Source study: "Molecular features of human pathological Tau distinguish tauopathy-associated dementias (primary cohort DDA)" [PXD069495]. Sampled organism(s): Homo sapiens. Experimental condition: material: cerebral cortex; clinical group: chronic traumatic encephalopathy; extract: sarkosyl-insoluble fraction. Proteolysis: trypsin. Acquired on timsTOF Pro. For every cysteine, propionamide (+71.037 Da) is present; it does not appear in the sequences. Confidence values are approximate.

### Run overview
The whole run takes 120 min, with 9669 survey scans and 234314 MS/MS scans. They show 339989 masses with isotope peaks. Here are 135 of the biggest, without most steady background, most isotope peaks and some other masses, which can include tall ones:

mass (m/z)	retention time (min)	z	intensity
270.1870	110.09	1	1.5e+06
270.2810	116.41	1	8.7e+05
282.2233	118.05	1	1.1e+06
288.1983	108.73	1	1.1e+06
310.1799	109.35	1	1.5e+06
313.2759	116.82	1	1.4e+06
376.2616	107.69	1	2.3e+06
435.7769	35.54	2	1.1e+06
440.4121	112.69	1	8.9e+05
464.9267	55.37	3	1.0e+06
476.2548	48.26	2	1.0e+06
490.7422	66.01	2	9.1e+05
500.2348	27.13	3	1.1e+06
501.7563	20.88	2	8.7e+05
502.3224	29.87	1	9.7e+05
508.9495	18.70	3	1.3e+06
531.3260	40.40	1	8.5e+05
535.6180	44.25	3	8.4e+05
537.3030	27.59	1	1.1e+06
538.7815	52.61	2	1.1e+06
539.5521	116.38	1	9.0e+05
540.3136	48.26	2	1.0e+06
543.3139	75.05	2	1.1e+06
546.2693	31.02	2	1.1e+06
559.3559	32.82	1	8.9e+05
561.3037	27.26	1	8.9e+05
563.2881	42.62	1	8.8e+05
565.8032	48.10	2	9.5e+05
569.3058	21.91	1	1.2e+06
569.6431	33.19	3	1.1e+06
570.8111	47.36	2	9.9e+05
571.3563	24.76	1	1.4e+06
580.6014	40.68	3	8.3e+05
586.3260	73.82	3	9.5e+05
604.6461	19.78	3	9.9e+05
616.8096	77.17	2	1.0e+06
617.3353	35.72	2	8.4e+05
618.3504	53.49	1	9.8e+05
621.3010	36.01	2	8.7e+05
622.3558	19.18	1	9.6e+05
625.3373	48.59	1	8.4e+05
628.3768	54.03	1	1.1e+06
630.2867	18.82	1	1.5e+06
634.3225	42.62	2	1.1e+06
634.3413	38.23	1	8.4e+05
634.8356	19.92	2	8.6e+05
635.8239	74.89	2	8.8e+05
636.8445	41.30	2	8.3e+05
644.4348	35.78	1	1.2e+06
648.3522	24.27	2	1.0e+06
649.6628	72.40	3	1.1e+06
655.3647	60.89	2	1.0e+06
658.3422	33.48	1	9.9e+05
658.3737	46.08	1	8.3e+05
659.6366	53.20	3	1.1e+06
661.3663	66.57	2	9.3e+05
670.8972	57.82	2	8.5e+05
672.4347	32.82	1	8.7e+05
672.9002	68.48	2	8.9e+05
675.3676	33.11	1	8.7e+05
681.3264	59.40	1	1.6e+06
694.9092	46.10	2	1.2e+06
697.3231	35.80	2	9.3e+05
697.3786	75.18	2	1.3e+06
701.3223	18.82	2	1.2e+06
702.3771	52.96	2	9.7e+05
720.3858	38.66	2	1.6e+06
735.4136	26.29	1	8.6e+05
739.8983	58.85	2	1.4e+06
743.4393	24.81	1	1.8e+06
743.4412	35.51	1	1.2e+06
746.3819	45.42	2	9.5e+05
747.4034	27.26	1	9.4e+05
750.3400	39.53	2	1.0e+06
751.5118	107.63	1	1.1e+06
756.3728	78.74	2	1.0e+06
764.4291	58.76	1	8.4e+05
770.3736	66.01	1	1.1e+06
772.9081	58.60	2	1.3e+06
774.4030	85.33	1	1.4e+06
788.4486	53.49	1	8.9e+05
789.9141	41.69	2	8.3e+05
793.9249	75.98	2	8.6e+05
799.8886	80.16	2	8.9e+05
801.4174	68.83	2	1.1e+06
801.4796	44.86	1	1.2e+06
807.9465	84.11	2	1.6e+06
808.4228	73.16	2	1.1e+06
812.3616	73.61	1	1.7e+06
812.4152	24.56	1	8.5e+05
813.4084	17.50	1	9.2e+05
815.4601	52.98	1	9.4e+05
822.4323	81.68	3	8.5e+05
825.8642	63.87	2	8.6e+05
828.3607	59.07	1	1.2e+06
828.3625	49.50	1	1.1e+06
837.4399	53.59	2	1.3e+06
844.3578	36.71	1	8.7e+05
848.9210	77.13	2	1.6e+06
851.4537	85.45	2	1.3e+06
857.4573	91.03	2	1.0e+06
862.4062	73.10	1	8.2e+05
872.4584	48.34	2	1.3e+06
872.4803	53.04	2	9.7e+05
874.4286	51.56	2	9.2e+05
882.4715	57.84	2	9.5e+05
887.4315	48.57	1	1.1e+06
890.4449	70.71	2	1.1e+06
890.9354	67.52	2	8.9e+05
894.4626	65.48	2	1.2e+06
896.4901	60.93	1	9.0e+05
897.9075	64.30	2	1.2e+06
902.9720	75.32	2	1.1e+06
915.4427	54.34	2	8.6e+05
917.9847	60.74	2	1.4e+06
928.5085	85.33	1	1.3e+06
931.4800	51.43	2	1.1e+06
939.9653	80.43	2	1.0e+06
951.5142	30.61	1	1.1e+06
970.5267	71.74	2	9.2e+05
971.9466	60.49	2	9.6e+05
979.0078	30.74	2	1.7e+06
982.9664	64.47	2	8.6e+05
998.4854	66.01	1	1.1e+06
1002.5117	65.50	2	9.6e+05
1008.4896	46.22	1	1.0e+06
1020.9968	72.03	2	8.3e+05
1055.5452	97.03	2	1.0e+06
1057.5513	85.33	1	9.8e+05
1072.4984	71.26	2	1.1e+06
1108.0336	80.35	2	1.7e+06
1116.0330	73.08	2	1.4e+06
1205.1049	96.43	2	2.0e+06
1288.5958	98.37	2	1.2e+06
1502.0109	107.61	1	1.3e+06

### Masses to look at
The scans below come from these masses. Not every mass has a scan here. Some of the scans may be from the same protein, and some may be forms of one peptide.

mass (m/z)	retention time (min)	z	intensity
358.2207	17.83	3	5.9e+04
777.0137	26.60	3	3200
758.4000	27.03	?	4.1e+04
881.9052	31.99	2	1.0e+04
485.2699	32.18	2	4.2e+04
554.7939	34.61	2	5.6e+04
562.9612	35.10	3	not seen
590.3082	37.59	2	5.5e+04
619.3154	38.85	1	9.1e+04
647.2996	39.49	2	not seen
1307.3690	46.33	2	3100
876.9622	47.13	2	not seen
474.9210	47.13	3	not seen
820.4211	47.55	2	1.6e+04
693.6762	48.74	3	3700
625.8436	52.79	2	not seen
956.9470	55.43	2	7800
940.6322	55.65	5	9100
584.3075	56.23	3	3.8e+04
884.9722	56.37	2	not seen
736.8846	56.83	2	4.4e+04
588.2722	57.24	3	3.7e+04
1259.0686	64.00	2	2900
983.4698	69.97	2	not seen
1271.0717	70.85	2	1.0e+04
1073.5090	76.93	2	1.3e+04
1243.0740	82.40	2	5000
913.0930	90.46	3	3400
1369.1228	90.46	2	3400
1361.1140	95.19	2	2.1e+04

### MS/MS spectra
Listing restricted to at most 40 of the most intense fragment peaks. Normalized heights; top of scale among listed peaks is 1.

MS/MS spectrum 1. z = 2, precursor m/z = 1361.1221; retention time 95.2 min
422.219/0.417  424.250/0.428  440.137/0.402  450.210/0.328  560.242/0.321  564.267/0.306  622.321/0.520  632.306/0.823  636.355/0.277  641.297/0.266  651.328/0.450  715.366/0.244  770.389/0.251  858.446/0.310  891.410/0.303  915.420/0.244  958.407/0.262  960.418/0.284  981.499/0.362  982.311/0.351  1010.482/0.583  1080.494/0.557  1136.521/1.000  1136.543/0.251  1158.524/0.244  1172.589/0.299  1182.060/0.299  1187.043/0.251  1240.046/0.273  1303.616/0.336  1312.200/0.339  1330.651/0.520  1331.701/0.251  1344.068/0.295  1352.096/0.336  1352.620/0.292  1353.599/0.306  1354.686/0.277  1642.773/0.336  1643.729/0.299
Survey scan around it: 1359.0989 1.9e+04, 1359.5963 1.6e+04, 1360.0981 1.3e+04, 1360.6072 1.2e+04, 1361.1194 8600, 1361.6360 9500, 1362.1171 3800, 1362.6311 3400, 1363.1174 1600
Fragment assignments: y8 at 958.407 | y10 +SL at 1158.524 | y21++ at 1240.046 | prec-H2O++ at 1352.096 | prec-NH3++ at 1352.620
Sequences that fit:
  ELADYLCEDAQQLSLEDTFSTMK 60%
  another sequence or form 40%
Source protein: Inverted formin-2 (INF2, Q27J81), if the peptide is right

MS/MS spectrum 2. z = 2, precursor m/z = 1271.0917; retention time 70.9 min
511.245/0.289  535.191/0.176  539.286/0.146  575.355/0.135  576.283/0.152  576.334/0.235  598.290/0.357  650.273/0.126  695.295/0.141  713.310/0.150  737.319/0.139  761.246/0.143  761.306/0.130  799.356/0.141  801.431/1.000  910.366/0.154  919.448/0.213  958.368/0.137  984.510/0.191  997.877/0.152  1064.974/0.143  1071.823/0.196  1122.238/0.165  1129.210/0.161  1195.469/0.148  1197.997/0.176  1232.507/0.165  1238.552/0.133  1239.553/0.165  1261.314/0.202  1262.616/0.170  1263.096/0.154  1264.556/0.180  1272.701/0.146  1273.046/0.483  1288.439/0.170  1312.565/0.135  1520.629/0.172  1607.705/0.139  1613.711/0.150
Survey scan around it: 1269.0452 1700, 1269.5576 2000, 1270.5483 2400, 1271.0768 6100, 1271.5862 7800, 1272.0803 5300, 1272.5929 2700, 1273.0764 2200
Fragment assignments: y6 at 801.431 | b5 at 511.245 | b6 +S at 598.290 | b7 +D at 713.310 | y19-NH3++ at 1064.974 | b7-H2O at 695.295 | b16-H2O at 1607.705
Sequences that fit:
  LGPQDSDPTEANLESADPELCIR 60%
  another sequence or form 40%
Source protein: Inverted formin-2 (INF2, Q27J81), if the peptide is right

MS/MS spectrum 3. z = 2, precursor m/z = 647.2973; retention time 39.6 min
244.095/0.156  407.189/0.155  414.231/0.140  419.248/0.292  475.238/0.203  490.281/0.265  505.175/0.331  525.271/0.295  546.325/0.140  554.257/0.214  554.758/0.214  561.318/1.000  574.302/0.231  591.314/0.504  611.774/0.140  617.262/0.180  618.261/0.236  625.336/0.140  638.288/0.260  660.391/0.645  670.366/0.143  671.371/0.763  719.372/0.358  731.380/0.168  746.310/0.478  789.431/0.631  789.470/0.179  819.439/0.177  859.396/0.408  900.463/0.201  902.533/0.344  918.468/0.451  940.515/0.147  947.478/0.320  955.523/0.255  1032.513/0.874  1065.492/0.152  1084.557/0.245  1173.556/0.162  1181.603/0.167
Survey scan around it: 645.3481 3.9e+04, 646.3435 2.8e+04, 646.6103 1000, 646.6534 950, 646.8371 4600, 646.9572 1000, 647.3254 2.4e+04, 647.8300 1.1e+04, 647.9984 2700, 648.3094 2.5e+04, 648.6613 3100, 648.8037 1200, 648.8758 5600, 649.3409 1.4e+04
Fragment assignments: y3 +MIR at 419.248 | y4 +A at 490.281 | y5 +A at 561.318 | y6 +V at 660.391 | y7 +E at 789.431 | y8 +E at 918.468 | y9 +N at 1032.513 | b4 at 505.175 | y8-H2O at 900.463 | prec-H2O++ at 638.288 | int(NE) at 244.095
Sequences that fit:
  CSNEEVAAMIR 99%
Source protein: Inverted formin-2 (INF2, Q27J81)

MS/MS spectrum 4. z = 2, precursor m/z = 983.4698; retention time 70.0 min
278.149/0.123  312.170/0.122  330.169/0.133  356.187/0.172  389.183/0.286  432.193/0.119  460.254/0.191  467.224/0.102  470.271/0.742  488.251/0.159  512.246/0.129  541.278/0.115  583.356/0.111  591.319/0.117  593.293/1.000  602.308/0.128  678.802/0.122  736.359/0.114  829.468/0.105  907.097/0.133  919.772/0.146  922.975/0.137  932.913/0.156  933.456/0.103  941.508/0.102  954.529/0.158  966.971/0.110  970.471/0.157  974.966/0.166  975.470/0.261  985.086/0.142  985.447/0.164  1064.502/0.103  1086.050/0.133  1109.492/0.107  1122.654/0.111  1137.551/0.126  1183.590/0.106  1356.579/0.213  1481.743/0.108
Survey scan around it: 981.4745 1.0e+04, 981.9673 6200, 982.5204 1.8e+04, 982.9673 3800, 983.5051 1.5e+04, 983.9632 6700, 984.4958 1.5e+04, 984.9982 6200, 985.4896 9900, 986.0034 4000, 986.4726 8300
Fragment assignments: none
Sequences that fit: not identified

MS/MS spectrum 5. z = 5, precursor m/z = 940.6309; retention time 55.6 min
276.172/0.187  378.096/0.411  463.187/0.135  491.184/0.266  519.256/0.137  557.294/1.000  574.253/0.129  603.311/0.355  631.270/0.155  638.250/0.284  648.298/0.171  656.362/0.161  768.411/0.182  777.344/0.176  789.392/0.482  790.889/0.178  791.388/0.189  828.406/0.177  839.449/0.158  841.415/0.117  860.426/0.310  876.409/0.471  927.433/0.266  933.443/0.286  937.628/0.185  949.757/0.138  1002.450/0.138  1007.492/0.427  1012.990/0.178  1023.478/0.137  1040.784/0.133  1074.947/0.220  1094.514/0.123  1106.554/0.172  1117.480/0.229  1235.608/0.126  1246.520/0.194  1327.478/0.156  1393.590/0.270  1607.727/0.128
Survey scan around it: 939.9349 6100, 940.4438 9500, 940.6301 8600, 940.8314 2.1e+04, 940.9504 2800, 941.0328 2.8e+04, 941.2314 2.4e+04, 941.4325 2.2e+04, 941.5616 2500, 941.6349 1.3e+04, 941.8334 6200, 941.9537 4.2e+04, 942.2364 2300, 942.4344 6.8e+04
Fragment assignments: none
Sequences that fit: not identified

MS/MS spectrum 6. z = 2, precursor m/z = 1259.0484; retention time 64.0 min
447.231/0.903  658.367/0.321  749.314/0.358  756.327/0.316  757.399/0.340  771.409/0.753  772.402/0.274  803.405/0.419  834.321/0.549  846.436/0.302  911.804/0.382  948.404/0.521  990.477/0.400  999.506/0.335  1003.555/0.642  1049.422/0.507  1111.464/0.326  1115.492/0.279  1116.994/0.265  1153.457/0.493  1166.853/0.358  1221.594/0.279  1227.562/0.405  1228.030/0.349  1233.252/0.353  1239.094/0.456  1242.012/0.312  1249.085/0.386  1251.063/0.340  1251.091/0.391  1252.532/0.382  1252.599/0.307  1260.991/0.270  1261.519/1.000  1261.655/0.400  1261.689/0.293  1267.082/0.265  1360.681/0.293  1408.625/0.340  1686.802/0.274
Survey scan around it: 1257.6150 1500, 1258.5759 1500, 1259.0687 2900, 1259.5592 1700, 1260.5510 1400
Fragment assignments: y4 at 447.231 | y7 +NPI at 771.409 | y9 +VE at 999.506 | b7 at 834.321 | y16-H2O++ at 948.404
Sequences that fit:
  VLM[+15.9949]EDDDLYSCM[+15.9949]VENPISQGR 60%
  another sequence or form 40%
Source protein: Hepatic and glial cell adhesion molecule (HEPACAM, Q14CZ8), if the peptide is right

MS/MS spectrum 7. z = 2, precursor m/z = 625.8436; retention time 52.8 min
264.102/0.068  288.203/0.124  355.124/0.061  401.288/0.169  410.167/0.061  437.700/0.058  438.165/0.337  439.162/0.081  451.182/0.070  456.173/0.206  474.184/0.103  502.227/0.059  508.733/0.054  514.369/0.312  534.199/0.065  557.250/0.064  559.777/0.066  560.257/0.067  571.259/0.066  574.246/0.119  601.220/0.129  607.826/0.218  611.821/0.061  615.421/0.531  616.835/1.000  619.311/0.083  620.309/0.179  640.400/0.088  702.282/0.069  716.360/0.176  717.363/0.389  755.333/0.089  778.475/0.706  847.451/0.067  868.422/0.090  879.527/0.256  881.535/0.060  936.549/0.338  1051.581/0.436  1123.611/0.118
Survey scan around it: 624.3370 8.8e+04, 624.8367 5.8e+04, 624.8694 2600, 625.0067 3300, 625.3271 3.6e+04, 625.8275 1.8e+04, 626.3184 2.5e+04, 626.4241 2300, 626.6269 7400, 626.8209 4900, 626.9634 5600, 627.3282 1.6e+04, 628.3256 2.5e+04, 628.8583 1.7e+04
Fragment assignments: y2 +IR at 288.203 | y3 +I at 401.288 | y4 +L at 514.369 | y5 +T at 615.421 | y6 +Y at 778.475 | y7 +T at 879.527 | y8 +G at 936.549 | y9 +D at 1051.581 | b4-NH3 at 355.124 | b5-NH3 at 456.173 | prec-H2O++ at 616.835
Sequences that fit:
  QADGTYTLIIR 99%
Source protein: 26S proteasome non-ATPase regulatory subunit 3 (PSMD3, O43242)

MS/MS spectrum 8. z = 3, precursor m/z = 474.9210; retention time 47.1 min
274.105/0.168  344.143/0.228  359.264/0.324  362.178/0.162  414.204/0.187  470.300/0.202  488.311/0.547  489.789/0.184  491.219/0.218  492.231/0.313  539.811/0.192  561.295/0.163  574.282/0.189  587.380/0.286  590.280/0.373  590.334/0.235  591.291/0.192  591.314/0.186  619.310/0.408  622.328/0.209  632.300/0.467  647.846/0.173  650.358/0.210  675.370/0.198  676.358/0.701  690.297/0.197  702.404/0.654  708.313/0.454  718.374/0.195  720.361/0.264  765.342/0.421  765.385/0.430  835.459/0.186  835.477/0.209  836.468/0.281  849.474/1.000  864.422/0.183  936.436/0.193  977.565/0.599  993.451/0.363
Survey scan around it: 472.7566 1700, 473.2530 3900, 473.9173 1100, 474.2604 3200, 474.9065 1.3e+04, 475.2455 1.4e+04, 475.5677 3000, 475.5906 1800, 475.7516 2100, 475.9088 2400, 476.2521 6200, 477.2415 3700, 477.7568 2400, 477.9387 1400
Fragment assignments: y3 +VLK at 359.264 | y4 +E at 488.311 | y5 +V at 587.380 | y6 +D at 702.404 | y7 +F at 849.474 | y8 +K at 977.565 | y9++ +T at 539.811 | y10++ +T at 590.334 | y11++ +D at 647.846 | y12++ +G at 676.358 | b6 at 574.282 | y4-H2O at 470.300 | int(GDT) at 274.105 | int(DVE) at 344.143
Sequences that fit:
  AGDTTKFDVEVLK 99%
Source protein: Inverted formin-2 (INF2, Q27J81)

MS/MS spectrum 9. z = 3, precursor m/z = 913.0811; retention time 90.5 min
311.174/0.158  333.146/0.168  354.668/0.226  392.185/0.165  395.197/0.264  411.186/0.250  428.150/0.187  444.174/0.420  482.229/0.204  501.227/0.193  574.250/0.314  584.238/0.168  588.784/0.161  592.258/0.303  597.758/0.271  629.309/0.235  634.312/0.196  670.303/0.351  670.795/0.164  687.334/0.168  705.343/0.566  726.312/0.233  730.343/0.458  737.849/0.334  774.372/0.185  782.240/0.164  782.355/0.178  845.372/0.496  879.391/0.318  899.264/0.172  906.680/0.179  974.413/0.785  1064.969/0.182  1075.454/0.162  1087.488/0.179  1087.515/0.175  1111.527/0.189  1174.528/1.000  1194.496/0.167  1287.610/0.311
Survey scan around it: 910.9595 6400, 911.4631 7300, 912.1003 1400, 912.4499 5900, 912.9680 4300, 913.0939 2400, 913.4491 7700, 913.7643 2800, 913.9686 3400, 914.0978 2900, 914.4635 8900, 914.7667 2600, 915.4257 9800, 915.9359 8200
Fragment assignments: y3 +TM[+15.9949]K at 395.197 | y4 +S at 482.229 | y6 +TF at 730.343 | y7 +D at 845.372 | y8 +E at 974.413 | y9 +L at 1087.488 | y10 +S at 1174.528 | y11 +L at 1287.610 | b5 at 592.258 | b6 +L at 705.343 | b7 +C at 879.391 | b10 +EDA at 1194.496 | y18-NH3++ at 1064.969 | b4-H2O at 411.186 | b5-H2O at 574.250 | b6-H2O at 687.334 | int(EDAQ) at 444.174
Sequences that fit:
  ELADYLCEDAQQLSLEDTFSTM[+15.9949]K 99%
Source protein: Inverted formin-2 (INF2, Q27J81)

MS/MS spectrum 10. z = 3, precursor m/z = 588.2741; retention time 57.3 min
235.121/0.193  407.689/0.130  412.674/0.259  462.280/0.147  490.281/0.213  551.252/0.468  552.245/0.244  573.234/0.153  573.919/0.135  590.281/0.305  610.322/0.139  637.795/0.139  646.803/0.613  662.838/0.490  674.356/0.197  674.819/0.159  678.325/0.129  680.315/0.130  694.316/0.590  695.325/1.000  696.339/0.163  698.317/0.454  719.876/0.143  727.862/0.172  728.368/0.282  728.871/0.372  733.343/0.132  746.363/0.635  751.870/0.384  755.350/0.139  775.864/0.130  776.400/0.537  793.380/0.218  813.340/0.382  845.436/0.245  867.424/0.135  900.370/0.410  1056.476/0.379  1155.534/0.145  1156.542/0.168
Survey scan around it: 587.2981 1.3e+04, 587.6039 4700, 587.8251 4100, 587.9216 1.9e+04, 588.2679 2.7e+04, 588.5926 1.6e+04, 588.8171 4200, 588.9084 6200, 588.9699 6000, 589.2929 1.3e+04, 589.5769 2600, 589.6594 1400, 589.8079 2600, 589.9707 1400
Fragment assignments: y4 at 551.252 | y5 +F at 698.317 | y6 +D at 813.340 | y7 +S at 900.370 | y9 +GV at 1056.476 | y10 +V at 1155.534 | y11++ +H at 646.803 | y12++ +P at 695.325 | y13++ +L at 751.870 | y5-H2O at 680.315 | y11-H2O++ at 637.795 | b5-H2O at 590.281 | b7-H2O at 746.363 | b8-H2O at 845.436 | int(PH) at 235.121 | y10 isotope at 1156.542
Sequences that fit:
  EMLPHVGVSDFCETK 99%
Source protein: DNA-directed RNA polymerase II subunit RPB2 (POLR2B, P30876)

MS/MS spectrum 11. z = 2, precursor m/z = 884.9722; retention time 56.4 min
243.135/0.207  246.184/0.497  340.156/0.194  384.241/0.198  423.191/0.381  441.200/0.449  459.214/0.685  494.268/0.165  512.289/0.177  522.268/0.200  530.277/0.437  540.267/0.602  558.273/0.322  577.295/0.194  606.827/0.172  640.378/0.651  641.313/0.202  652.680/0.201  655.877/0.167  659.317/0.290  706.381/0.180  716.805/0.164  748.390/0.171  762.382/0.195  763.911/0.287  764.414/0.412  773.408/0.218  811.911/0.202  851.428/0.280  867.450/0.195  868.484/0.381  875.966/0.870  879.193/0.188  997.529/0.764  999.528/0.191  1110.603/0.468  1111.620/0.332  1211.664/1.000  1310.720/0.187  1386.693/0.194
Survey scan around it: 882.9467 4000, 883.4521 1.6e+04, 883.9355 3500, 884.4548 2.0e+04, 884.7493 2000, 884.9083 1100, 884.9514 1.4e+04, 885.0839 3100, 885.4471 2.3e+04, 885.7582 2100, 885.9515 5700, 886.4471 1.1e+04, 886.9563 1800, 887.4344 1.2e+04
Fragment assignments: y2 +VK at 246.184 | y4 +EH at 512.289 | y5 +K at 640.378 | y7 +DI at 868.484 | y8 +E at 997.529 | y9 +L at 1110.603 | y10 +T at 1211.664 | y11 +V at 1310.720 | y11++ at 655.877 | y12++ +T at 706.381 | y13++ +D at 763.911 | b2 +EL at 243.135 | b4 +DT at 459.214 | b5 +V at 558.273 | b6 +T at 659.317 | b12 at 1386.693 | b13++ +H at 762.382 | b14++ +V at 811.911 | y4-H2O at 494.268 | b3-H2O at 340.156 | b4-H2O at 441.200 | b5-H2O at 540.267 | b6-H2O at 641.313 | a5 at 530.277 | prec-H2O++ at 875.966 | y13++ isotope at 764.414
Sequences that fit:
  ELDTVTLEDIKEHVK 99%
Source protein: 26S proteasome non-ATPase regulatory subunit 3 (PSMD3, O43242)

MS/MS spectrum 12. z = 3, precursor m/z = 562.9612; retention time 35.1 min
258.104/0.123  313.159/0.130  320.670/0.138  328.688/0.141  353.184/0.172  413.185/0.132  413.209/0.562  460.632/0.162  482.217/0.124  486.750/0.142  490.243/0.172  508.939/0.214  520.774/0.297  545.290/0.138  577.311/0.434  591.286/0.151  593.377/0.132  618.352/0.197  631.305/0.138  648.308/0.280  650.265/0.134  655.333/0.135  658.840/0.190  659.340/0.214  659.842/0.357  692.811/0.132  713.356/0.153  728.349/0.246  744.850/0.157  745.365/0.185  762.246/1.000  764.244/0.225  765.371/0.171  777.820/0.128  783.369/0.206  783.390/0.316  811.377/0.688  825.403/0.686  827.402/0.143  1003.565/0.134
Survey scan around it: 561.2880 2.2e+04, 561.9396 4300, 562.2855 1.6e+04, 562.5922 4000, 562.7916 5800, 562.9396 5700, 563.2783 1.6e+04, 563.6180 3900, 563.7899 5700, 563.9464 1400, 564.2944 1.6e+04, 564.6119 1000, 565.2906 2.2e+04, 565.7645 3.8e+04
Fragment assignments: y3 +WER at 490.243 | y5 +TH at 728.349 | y6 +P at 825.403 | y6++ at 413.209 | y8++ +SK at 520.774 | y9++ +L at 577.311 | y10++ +Y at 658.840 | b2 +EQ at 258.104 | b3-H2O at 353.184 | y10++ isotope at 659.340
Sequences that fit:
  EQIYLSKPTHWER 98%
Source protein: DNA-directed RNA polymerase II subunit RPB2 (POLR2B, P30876)

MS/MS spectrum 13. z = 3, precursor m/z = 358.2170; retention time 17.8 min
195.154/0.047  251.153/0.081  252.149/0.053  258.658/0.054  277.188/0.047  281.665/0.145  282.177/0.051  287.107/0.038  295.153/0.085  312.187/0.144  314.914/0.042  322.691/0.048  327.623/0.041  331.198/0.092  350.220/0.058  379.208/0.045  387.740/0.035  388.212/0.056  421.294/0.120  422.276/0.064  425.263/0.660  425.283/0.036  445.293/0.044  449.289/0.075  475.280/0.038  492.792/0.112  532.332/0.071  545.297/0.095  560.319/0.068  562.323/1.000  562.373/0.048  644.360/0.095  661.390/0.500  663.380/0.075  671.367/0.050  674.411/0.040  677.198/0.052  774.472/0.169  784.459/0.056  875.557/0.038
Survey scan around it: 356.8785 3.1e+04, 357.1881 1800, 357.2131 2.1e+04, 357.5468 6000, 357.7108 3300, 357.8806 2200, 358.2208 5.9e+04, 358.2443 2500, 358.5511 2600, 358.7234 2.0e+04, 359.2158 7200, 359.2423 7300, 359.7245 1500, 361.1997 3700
Fragment assignments: y3 +LHR at 425.263 | y4 +H at 562.323 | y4++ at 281.665 | y5 +V at 661.390 | y5++ at 331.198 | y6 +L at 774.472 | y6++ at 387.740 | y2-NH3 at 295.153 | y4-NH3 at 545.297 | y5-NH3 at 644.360 | y8-NH3++ at 492.792 | int(HL) at 251.153 | int(LVH) at 350.220 | int(HLH) at 388.212 | int(VLVH) at 449.289
Sequences that fit:
  AQVLVHLHR 98%
Source protein: Gamma-soluble NSF attachment protein (NAPG, Q99747)

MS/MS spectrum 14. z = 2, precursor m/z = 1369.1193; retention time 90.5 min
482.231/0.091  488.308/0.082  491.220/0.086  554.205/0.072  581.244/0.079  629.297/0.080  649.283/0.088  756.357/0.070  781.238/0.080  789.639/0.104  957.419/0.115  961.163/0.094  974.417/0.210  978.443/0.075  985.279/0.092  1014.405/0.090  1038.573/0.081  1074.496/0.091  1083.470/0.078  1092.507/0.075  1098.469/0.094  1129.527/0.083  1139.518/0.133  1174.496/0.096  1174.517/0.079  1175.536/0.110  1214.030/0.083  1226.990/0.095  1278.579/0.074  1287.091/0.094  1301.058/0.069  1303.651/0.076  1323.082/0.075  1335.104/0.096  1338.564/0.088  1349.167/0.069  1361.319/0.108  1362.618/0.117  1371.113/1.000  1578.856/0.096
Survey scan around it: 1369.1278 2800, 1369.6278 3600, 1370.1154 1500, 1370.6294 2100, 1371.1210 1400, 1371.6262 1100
The same neutral mass as scan 9, in a different charge state and at about the same time. Recurring here: that scan's y4, y8 and y10.
Fragment assignments: y4 at 482.231 | y5 +F at 629.297 | y8 +EDT at 974.417 | y10 +SL at 1174.517
Sequences that fit:
  ELADYLCEDAQQLSLEDTFSTM[+15.9949]K 60%
  another sequence or form 40%
Source protein: Inverted formin-2 (INF2, Q27J81), if the peptide is right

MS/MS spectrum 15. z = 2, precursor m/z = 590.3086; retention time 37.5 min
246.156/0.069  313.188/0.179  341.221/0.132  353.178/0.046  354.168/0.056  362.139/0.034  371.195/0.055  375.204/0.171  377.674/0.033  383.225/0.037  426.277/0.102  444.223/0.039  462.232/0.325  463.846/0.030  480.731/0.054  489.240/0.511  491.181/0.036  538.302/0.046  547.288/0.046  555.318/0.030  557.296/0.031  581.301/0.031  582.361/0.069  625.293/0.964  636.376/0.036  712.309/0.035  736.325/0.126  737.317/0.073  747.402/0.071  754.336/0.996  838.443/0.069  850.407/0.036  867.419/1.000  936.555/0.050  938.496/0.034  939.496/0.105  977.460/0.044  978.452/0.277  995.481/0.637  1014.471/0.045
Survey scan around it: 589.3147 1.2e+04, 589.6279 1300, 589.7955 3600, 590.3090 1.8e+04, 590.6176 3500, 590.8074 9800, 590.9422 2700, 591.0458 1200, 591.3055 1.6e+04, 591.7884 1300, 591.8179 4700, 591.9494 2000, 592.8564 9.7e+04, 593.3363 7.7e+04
Fragment assignments: y2 +AR at 246.156 | y3 +E at 375.204 | y4 +S at 462.232 | y5 +Y at 625.293 | y6 +E at 754.336 | y6++ at 377.674 | y7 +L at 867.419 | y8 +Q at 995.481 | b3 +AIQ at 313.188 | b4 +L at 426.277 | b5 +E at 555.318 | y4-H2O at 444.223 | y6-H2O at 736.325 | y6-NH3 at 737.317 | y7-NH3 at 850.407 | y8-H2O at 977.460 | y8-NH3 at 978.452 | y8-H2O++ at 489.240 | prec-H2O++ at 581.301 | int(QLE) at 371.195
Sequences that fit:
  AIQLEYSEAR 99%
Source protein: 26S proteasome non-ATPase regulatory subunit 3 (PSMD3, O43242)

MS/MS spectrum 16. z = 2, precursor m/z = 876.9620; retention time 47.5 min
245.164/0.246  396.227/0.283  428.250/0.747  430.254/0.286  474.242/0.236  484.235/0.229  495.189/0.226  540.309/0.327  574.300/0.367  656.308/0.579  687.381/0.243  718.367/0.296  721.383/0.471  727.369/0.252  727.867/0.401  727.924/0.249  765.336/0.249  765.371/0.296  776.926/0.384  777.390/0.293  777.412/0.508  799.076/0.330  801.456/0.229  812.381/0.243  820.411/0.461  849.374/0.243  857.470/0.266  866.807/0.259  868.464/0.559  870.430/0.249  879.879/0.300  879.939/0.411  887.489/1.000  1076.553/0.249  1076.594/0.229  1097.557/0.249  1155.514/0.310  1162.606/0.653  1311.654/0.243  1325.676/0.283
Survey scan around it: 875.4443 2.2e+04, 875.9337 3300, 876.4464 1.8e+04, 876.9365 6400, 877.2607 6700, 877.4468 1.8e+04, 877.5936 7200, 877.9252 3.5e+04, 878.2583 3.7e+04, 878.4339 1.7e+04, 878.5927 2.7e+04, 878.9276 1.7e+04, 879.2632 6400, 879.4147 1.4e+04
Fragment assignments: y8 at 887.489 | y11 +SST at 1162.606 | y12 +Y at 1325.676 | y13++ +Q at 727.369 | y15++ +SV at 820.411 | b4 at 428.250 | b7 +YSS at 765.371 | b11 at 1155.514 | b12++ +R at 656.308 | y13-H2O++ at 718.367 | y13++ isotope at 727.867
Sequences that fit:
  LSVQYSSTSSDRPVVK 99%
Source protein: Hepatic and glial cell adhesion molecule (HEPACAM, Q14CZ8)

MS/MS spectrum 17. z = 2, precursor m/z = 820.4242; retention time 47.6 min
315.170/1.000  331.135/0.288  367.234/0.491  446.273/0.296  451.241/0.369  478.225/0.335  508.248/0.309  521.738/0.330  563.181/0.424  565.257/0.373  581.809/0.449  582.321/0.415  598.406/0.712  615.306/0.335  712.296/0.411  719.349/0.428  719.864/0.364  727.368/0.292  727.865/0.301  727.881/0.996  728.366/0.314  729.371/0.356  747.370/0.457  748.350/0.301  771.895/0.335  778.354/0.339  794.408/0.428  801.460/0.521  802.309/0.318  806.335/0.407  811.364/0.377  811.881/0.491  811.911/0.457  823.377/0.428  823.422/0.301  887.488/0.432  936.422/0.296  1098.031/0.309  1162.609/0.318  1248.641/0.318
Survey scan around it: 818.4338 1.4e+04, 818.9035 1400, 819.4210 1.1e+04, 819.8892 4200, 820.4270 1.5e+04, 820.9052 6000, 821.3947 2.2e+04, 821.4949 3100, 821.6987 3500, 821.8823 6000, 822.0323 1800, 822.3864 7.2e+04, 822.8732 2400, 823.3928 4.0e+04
Compared with scan 16, this peptide measures about 113.08 Da lighter. Recurring here: scan 16's y8, y11 and y13++. Shifted by that mass: that scan's b4 to 315.170 (b3 here).
Fragment assignments: y5 at 598.406 | y8 +SSD at 887.488 | y11 +SST at 1162.609 | y11++ at 581.809 | y13++ +QY at 727.368 | b3 +SVQ at 315.170 | b4 +Y at 478.225 | b5 +S at 565.257 | b14++ at 747.370 | prec-NH3++ at 811.911 | y13++ isotope at 727.865 | y13++ 2nd isotope at 728.366
Sequences that fit:
  SVQYSSTSSDRPVVK 99%
Source protein: Hepatic and glial cell adhesion molecule (HEPACAM, Q14CZ8)

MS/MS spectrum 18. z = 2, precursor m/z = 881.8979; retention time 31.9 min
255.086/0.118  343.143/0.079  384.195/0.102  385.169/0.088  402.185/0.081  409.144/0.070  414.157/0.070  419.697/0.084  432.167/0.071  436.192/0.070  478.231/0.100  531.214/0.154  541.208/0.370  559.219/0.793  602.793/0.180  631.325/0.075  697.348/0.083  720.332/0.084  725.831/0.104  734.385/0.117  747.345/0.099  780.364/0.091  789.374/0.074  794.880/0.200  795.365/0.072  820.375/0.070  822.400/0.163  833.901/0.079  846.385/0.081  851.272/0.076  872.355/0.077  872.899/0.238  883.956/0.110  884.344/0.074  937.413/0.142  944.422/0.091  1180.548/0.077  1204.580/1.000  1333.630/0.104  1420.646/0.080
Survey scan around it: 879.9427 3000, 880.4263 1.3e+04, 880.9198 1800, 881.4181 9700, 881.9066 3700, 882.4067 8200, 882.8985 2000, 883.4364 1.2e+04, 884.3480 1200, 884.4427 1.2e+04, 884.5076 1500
Fragment assignments: y4 at 478.231 | y8 at 822.400 | y9 +D at 937.413 | y12 +PGL at 1204.580 | y12++ at 602.793 | y13 +E at 1333.630 | y14 +S at 1420.646 | y16++ +PA at 794.880 | b3 +CPA at 343.143 | b5 +SE at 559.219 | b5-H2O at 541.208 | prec-H2O++ at 872.899 | int(PASE) at 385.169
Sequences that fit:
  CPASEPGLDATTASESR 90%
Source protein: Inverted formin-2 (INF2, Q27J81)

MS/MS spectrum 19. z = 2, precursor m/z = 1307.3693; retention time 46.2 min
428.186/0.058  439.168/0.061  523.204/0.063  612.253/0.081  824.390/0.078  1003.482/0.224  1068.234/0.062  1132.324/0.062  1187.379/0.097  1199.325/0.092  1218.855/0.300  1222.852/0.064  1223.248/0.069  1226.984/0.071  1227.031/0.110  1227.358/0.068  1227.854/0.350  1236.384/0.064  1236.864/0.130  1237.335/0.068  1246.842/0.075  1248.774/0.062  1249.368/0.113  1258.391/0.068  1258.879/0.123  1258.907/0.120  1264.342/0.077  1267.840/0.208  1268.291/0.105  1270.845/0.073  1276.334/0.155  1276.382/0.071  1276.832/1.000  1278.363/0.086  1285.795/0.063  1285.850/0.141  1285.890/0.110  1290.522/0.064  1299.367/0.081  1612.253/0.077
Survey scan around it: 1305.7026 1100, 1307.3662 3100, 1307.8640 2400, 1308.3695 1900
Fragment assignments: none
Sequences that fit: none found

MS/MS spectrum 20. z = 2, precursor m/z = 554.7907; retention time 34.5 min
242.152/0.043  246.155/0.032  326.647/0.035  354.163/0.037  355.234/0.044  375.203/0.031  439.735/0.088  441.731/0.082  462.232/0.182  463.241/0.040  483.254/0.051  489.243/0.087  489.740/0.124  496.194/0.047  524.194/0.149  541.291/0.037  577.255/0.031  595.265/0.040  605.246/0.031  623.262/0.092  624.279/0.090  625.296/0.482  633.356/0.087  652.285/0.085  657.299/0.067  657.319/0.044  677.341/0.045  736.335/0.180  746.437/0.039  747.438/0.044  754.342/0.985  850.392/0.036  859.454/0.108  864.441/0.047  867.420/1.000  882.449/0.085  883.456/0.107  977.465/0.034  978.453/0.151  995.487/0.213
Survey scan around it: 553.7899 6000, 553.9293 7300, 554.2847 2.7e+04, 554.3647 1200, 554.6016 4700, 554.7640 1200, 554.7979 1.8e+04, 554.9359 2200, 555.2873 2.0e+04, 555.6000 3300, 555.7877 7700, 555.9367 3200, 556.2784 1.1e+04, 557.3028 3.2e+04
Relative to scan 15, the neutral mass is about 71.04 Da lighter. The peaks in common include that scan's y2, y3, y4, y5, y6, y7 and y8. Moved by the same mass: scan 15's b3 to 242.152 (b2 here), b4 to 355.234 (b3 here).
Fragment assignments: y2 +AR at 246.155 | y3 +E at 375.203 | y4 +S at 462.232 | y5 +Y at 625.296 | y6 +E at 754.342 | y7 +L at 867.420 | y8 +Q at 995.487 | b2 +IQ at 242.152 | b3 +L at 355.234 | y6-H2O at 736.335 | y7-NH3 at 850.392 | y8-H2O at 977.465 | y8-NH3 at 978.453 | y8-H2O++ at 489.243
Sequences that fit:
  IQLEYSEAR 99%
Source protein: 26S proteasome non-ATPase regulatory subunit 3 (PSMD3, O43242)

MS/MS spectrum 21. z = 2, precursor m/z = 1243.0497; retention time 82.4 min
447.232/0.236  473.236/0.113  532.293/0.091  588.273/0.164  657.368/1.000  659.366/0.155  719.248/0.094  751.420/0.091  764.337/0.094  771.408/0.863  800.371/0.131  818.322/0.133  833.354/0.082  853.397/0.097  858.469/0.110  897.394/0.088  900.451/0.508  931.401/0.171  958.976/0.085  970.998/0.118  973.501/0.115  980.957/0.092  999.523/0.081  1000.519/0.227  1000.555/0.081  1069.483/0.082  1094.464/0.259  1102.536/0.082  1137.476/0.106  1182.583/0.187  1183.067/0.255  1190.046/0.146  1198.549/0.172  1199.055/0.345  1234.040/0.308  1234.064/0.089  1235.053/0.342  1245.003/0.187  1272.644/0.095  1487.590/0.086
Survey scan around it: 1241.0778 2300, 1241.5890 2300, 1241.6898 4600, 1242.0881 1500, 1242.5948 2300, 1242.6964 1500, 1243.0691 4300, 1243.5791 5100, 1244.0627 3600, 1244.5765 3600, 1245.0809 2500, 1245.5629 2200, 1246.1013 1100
Fragment assignments: y4 at 447.232 | y6 +PI at 657.368 | y7 +N at 771.408 | y8 +E at 900.451 | y9 +V at 999.523 | b4 at 473.236 | b5 +D at 588.273 | b7 +DD at 818.322 | b8 +L at 931.401 | b9 +Y at 1094.464 | prec-H2O++ at 1234.040
Sequences that fit:
  VLMEDDDLYSCMVENPISQGR 99%
Source protein: Hepatic and glial cell adhesion molecule (HEPACAM, Q14CZ8)

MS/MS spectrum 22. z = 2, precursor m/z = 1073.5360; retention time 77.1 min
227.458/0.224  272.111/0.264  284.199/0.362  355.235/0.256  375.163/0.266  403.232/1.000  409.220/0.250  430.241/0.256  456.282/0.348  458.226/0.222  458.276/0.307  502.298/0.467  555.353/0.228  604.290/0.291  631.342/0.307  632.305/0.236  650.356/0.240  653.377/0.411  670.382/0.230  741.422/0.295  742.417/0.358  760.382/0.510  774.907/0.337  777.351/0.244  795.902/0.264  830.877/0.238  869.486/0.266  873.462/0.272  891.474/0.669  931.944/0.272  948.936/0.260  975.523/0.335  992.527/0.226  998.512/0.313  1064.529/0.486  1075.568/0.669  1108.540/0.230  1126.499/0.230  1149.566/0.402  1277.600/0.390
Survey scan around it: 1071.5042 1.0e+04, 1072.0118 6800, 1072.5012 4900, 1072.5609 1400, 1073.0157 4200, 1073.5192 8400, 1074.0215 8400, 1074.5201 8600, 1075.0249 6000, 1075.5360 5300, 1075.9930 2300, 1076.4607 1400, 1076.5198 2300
Fragment assignments: y3 +VER at 403.232 | y4 +V at 502.298 | y5 +E at 631.342 | y6 +E at 760.382 | y7 +L at 873.462 | y10 +ECT at 1277.600 | y16++ at 931.944 | b3 +AVL at 284.199 | b6 +LAS at 555.353 | b7 +D at 670.382 | b8 +A at 741.422 | b9 +Q at 869.486 | b10 +E at 998.512 | y14-H2O++ at 830.877 | prec-H2O++ at 1064.529
Sequences that fit:
  AVLLASDAQECTLEEVVER 99%
Source protein: Inverted formin-2 (INF2, Q27J81)

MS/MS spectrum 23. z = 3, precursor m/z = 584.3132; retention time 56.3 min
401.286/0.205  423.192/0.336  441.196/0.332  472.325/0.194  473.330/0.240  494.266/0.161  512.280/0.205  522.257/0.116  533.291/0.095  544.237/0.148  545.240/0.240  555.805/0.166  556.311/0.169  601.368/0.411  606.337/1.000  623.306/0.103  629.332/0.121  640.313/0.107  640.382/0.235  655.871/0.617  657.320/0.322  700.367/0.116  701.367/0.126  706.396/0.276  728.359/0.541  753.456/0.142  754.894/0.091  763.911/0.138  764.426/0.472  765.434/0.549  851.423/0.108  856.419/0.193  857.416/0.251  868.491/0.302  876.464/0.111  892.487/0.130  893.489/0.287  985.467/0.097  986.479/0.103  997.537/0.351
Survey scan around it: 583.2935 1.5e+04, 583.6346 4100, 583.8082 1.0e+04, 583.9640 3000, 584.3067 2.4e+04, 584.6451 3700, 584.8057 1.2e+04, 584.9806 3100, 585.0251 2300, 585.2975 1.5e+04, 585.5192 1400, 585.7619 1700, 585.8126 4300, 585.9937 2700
Compared with scan 11, this peptide measures about 18.01 Da lighter. Shared peaks include scan 11's y4, y5, y7, y8, y11++, y12++ and y13++. Shifted by that mass: scan 11's b4 to 441.196.
Fragment assignments: y4 at 512.280 | y5 +K at 640.382 | y6 +I at 753.456 | y7 +D at 868.491 | y8 +E at 997.537 | y9++ +L at 555.805 | y10++ +T at 606.337 | y11++ +V at 655.871 | y12++ +T at 706.396 | y13++ +D at 763.911 | b4 at 441.196 | y4-H2O at 494.266 | y13-H2O++ at 754.894 | b4-H2O at 423.192 | b5-H2O at 522.257 | b6-H2O at 623.306 | y9++ isotope at 556.311
Sequences that fit:
  [-18.0106]-ELDTVTLEDIKEHVK 70%
  another sequence or form 30%
Source protein: 26S proteasome non-ATPase regulatory subunit 3 (PSMD3, O43242), if the peptide is right

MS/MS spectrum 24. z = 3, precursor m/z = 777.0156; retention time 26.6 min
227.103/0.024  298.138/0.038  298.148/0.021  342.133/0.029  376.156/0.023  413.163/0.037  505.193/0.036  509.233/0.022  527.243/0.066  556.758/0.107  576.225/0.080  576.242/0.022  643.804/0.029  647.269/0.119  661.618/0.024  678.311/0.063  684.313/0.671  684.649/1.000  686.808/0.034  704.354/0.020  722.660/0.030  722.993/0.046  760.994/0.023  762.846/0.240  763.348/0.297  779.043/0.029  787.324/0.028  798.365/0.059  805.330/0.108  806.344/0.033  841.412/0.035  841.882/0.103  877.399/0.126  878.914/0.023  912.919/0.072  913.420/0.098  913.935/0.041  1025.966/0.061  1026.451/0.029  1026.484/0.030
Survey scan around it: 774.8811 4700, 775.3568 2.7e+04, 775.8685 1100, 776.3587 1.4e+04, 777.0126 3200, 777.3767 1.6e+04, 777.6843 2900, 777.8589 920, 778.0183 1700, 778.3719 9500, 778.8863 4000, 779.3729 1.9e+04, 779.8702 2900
Fragment assignments: y7 at 704.354 | y8 +H at 841.412 | y10++ +PC at 556.758 | y15++ at 762.846 | y16++ +A at 798.365 | y17++ +S at 841.882 | y18++ +A at 877.399 | y19++ +A at 912.919 | y21++ +PE at 1025.966 | y21+++ at 684.313 | b3 +YDP at 376.156 | b4 +E at 505.193 | b5 +A at 576.225 | b6 +A at 647.269 | b8 +SA at 805.330 | b8-H2O at 787.324 | int(PEA) at 298.138 | int(DPEA) at 413.163 | int(PEAASA) at 527.243 | y21+++ isotope at 684.649 | y15++ isotope at 763.348 | y19++ isotope at 913.420
Sequences that fit:
  YDPEAASAPGSGNPCHEASAAQK 90%
Source protein: Dermcidin (DCD, P81605), a common contaminant

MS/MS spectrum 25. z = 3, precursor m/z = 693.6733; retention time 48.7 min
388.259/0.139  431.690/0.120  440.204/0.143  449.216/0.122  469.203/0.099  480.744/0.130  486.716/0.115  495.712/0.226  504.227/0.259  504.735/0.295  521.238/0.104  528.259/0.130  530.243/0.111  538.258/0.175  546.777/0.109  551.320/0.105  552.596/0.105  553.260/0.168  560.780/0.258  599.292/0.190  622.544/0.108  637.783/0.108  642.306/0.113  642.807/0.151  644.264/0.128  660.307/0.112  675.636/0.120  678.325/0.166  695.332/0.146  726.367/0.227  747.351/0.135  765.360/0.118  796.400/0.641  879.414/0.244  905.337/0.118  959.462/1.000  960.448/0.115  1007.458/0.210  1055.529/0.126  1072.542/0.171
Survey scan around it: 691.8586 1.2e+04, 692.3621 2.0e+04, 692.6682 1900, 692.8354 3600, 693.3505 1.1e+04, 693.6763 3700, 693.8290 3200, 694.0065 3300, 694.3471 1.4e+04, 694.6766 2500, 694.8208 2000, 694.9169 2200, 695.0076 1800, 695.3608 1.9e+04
Fragment assignments: y4 at 388.259 | y5 +Y at 551.320 | y7 +AC at 796.400 | y8 +Y at 959.462 | y9 +L at 1072.542 | b6 at 678.325 | b7 +S at 765.360 | b8++ +N at 440.204 | b9 +Q at 1007.458 | b9++ at 504.227 | b10++ +L at 560.780 | b11++ +Y at 642.306 | y9-NH3 at 1055.529 | y9-NH3++ at 528.259 | b6-H2O at 660.307 | b7-H2O at 747.351 | b8-NH3++ at 431.690 | b9-NH3++ at 495.712 | b11++ isotope at 642.807
Sequences that fit:
  [+26.0157]-KDHGDVSNQLYACYAIGK 35%
  another sequence or form 65%
Source protein: V-type proton ATPase subunit B, kidney isoform (ATP6V1B1, P15313), if the peptide is right

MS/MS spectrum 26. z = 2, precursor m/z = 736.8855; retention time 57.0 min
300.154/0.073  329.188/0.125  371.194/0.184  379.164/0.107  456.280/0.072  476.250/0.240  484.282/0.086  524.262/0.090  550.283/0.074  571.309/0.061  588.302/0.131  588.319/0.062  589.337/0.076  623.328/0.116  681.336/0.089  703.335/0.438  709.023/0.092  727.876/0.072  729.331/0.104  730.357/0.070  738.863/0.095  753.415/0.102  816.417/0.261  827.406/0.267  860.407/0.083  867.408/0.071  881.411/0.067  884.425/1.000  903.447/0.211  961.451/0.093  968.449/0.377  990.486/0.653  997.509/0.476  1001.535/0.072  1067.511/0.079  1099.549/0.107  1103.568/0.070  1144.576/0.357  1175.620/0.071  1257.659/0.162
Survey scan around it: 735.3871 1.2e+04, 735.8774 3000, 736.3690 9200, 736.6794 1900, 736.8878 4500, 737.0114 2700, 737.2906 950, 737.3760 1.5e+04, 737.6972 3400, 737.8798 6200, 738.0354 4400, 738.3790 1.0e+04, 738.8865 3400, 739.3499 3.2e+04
Fragment assignments: y5 at 730.357 | y6 +P at 827.406 | y7 +G at 884.425 | y8 +I at 997.509 | y9 +F at 1144.576 | y10 +I at 1257.659 | b3 +SQI at 329.188 | b4 +F at 476.250 | b5 +I at 589.337 | y7-NH3 at 867.408 | b9-NH3 at 990.486 | prec-H2O++ at 727.876
Sequences that fit:
  SQIFIGPTYYQR 99%
Source protein: DNA-directed RNA polymerase II subunit RPB2 (POLR2B, P30876)

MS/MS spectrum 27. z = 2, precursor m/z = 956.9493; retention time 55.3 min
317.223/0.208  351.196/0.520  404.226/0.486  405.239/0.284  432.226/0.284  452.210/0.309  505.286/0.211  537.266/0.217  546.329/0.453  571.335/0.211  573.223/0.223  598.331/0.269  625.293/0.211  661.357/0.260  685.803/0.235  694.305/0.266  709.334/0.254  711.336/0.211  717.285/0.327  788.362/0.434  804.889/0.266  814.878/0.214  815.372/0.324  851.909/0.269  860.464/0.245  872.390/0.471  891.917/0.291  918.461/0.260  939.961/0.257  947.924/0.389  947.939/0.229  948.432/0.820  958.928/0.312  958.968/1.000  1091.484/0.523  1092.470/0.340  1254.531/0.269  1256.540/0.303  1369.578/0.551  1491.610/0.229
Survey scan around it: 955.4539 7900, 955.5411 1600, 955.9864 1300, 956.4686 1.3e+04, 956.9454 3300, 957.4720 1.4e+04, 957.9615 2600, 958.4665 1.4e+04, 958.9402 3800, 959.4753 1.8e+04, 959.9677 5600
Fragment assignments: y3 +GFK at 351.196 | y5 +AD at 537.266 | y11 at 1091.484 | y12 +Y at 1254.531 | y15++ +FLN at 814.878 | b4 at 432.226 | prec-H2O++ at 947.939 | prec-NH3++ at 948.432
Sequences that fit:
  IGNFLNYGSHTGDADGFK 90%
Source protein: Inverted formin-2 (INF2, Q27J81)

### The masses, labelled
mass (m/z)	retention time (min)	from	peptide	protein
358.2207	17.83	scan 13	AQVLVHLHR	NAPG
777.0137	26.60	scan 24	YDPEAASAPGSGNPCHEASAAQK	DCD, a contaminant
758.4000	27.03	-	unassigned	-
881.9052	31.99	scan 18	CPASEPGLDATTASESR	INF2
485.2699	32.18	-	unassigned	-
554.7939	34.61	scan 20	IQLEYSEAR	PSMD3
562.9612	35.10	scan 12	EQIYLSKPTHWER	POLR2B
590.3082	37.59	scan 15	AIQLEYSEAR	PSMD3
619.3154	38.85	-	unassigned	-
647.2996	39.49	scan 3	CSNEEVAAMIR	INF2
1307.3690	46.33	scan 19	unassigned	-
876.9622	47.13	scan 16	LSVQYSSTSSDRPVVK	HEPACAM
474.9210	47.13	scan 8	AGDTTKFDVEVLK	INF2
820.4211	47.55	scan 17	SVQYSSTSSDRPVVK	HEPACAM
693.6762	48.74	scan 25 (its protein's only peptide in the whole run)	[+26.0157]-KDHGDVSNQLYACYAIGK (only a guess)	ATP6V1B1, if the peptide is right (rests on one peptide)
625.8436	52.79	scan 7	QADGTYTLIIR	PSMD3
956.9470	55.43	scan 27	IGNFLNYGSHTGDADGFK	INF2
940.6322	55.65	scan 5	unassigned	-
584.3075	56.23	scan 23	[-18.0106]-ELDTVTLEDIKEHVK (uncertain)	PSMD3, if the peptide is right
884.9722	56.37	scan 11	ELDTVTLEDIKEHVK	PSMD3
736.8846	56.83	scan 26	SQIFIGPTYYQR	POLR2B
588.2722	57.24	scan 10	EMLPHVGVSDFCETK	POLR2B
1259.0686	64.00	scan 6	VLM[+15.9949]EDDDLYSCM[+15.9949]VENPISQGR (uncertain)	HEPACAM, if the peptide is right
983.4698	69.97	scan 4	unassigned	-
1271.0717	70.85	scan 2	LGPQDSDPTEANLESADPELCIR (uncertain)	INF2, if the peptide is right
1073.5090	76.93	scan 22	AVLLASDAQECTLEEVVER	INF2
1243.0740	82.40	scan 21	VLMEDDDLYSCMVENPISQGR	HEPACAM
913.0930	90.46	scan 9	ELADYLCEDAQQLSLEDTFSTM[+15.9949]K	INF2
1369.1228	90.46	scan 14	ELADYLCEDAQQLSLEDTFSTM[+15.9949]K (uncertain)	INF2, if the peptide is right
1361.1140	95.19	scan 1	ELADYLCEDAQQLSLEDTFSTMK (uncertain)	INF2, if the peptide is right

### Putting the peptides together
- Scans 3, 8, 9, 18, 22 and 27: 6 peptides of Inverted formin-2 (INF2, Q27J81). These scans cover residues 322-340, 650-673, 764-781, 892-914 and 1029-1045 of its 1249 residues. Scans 1, 2 and 14 may belong here too.
- Scans 7, 11, 15 and 20: 4 peptides of 26S proteasome non-ATPase regulatory subunit 3 (PSMD3, O43242). These scans cover residues 66-80, 297-306 and 387-397 of its 534 residues. Scan 23 may belong here too.
- Scans 10, 12 and 26: 3 peptides of DNA-directed RNA polymerase II subunit RPB2 (POLR2B, P30876). These scans cover residues 89-101, 346-360 and 1039-1050 of its 1174 residues.
- Scans 16, 17 and 21: 3 peptides of Hepatic and glial cell adhesion molecule (HEPACAM, Q14CZ8). These scans cover residues 53-68 and 207-227 of its 416 residues. Scan 6 may belong here too.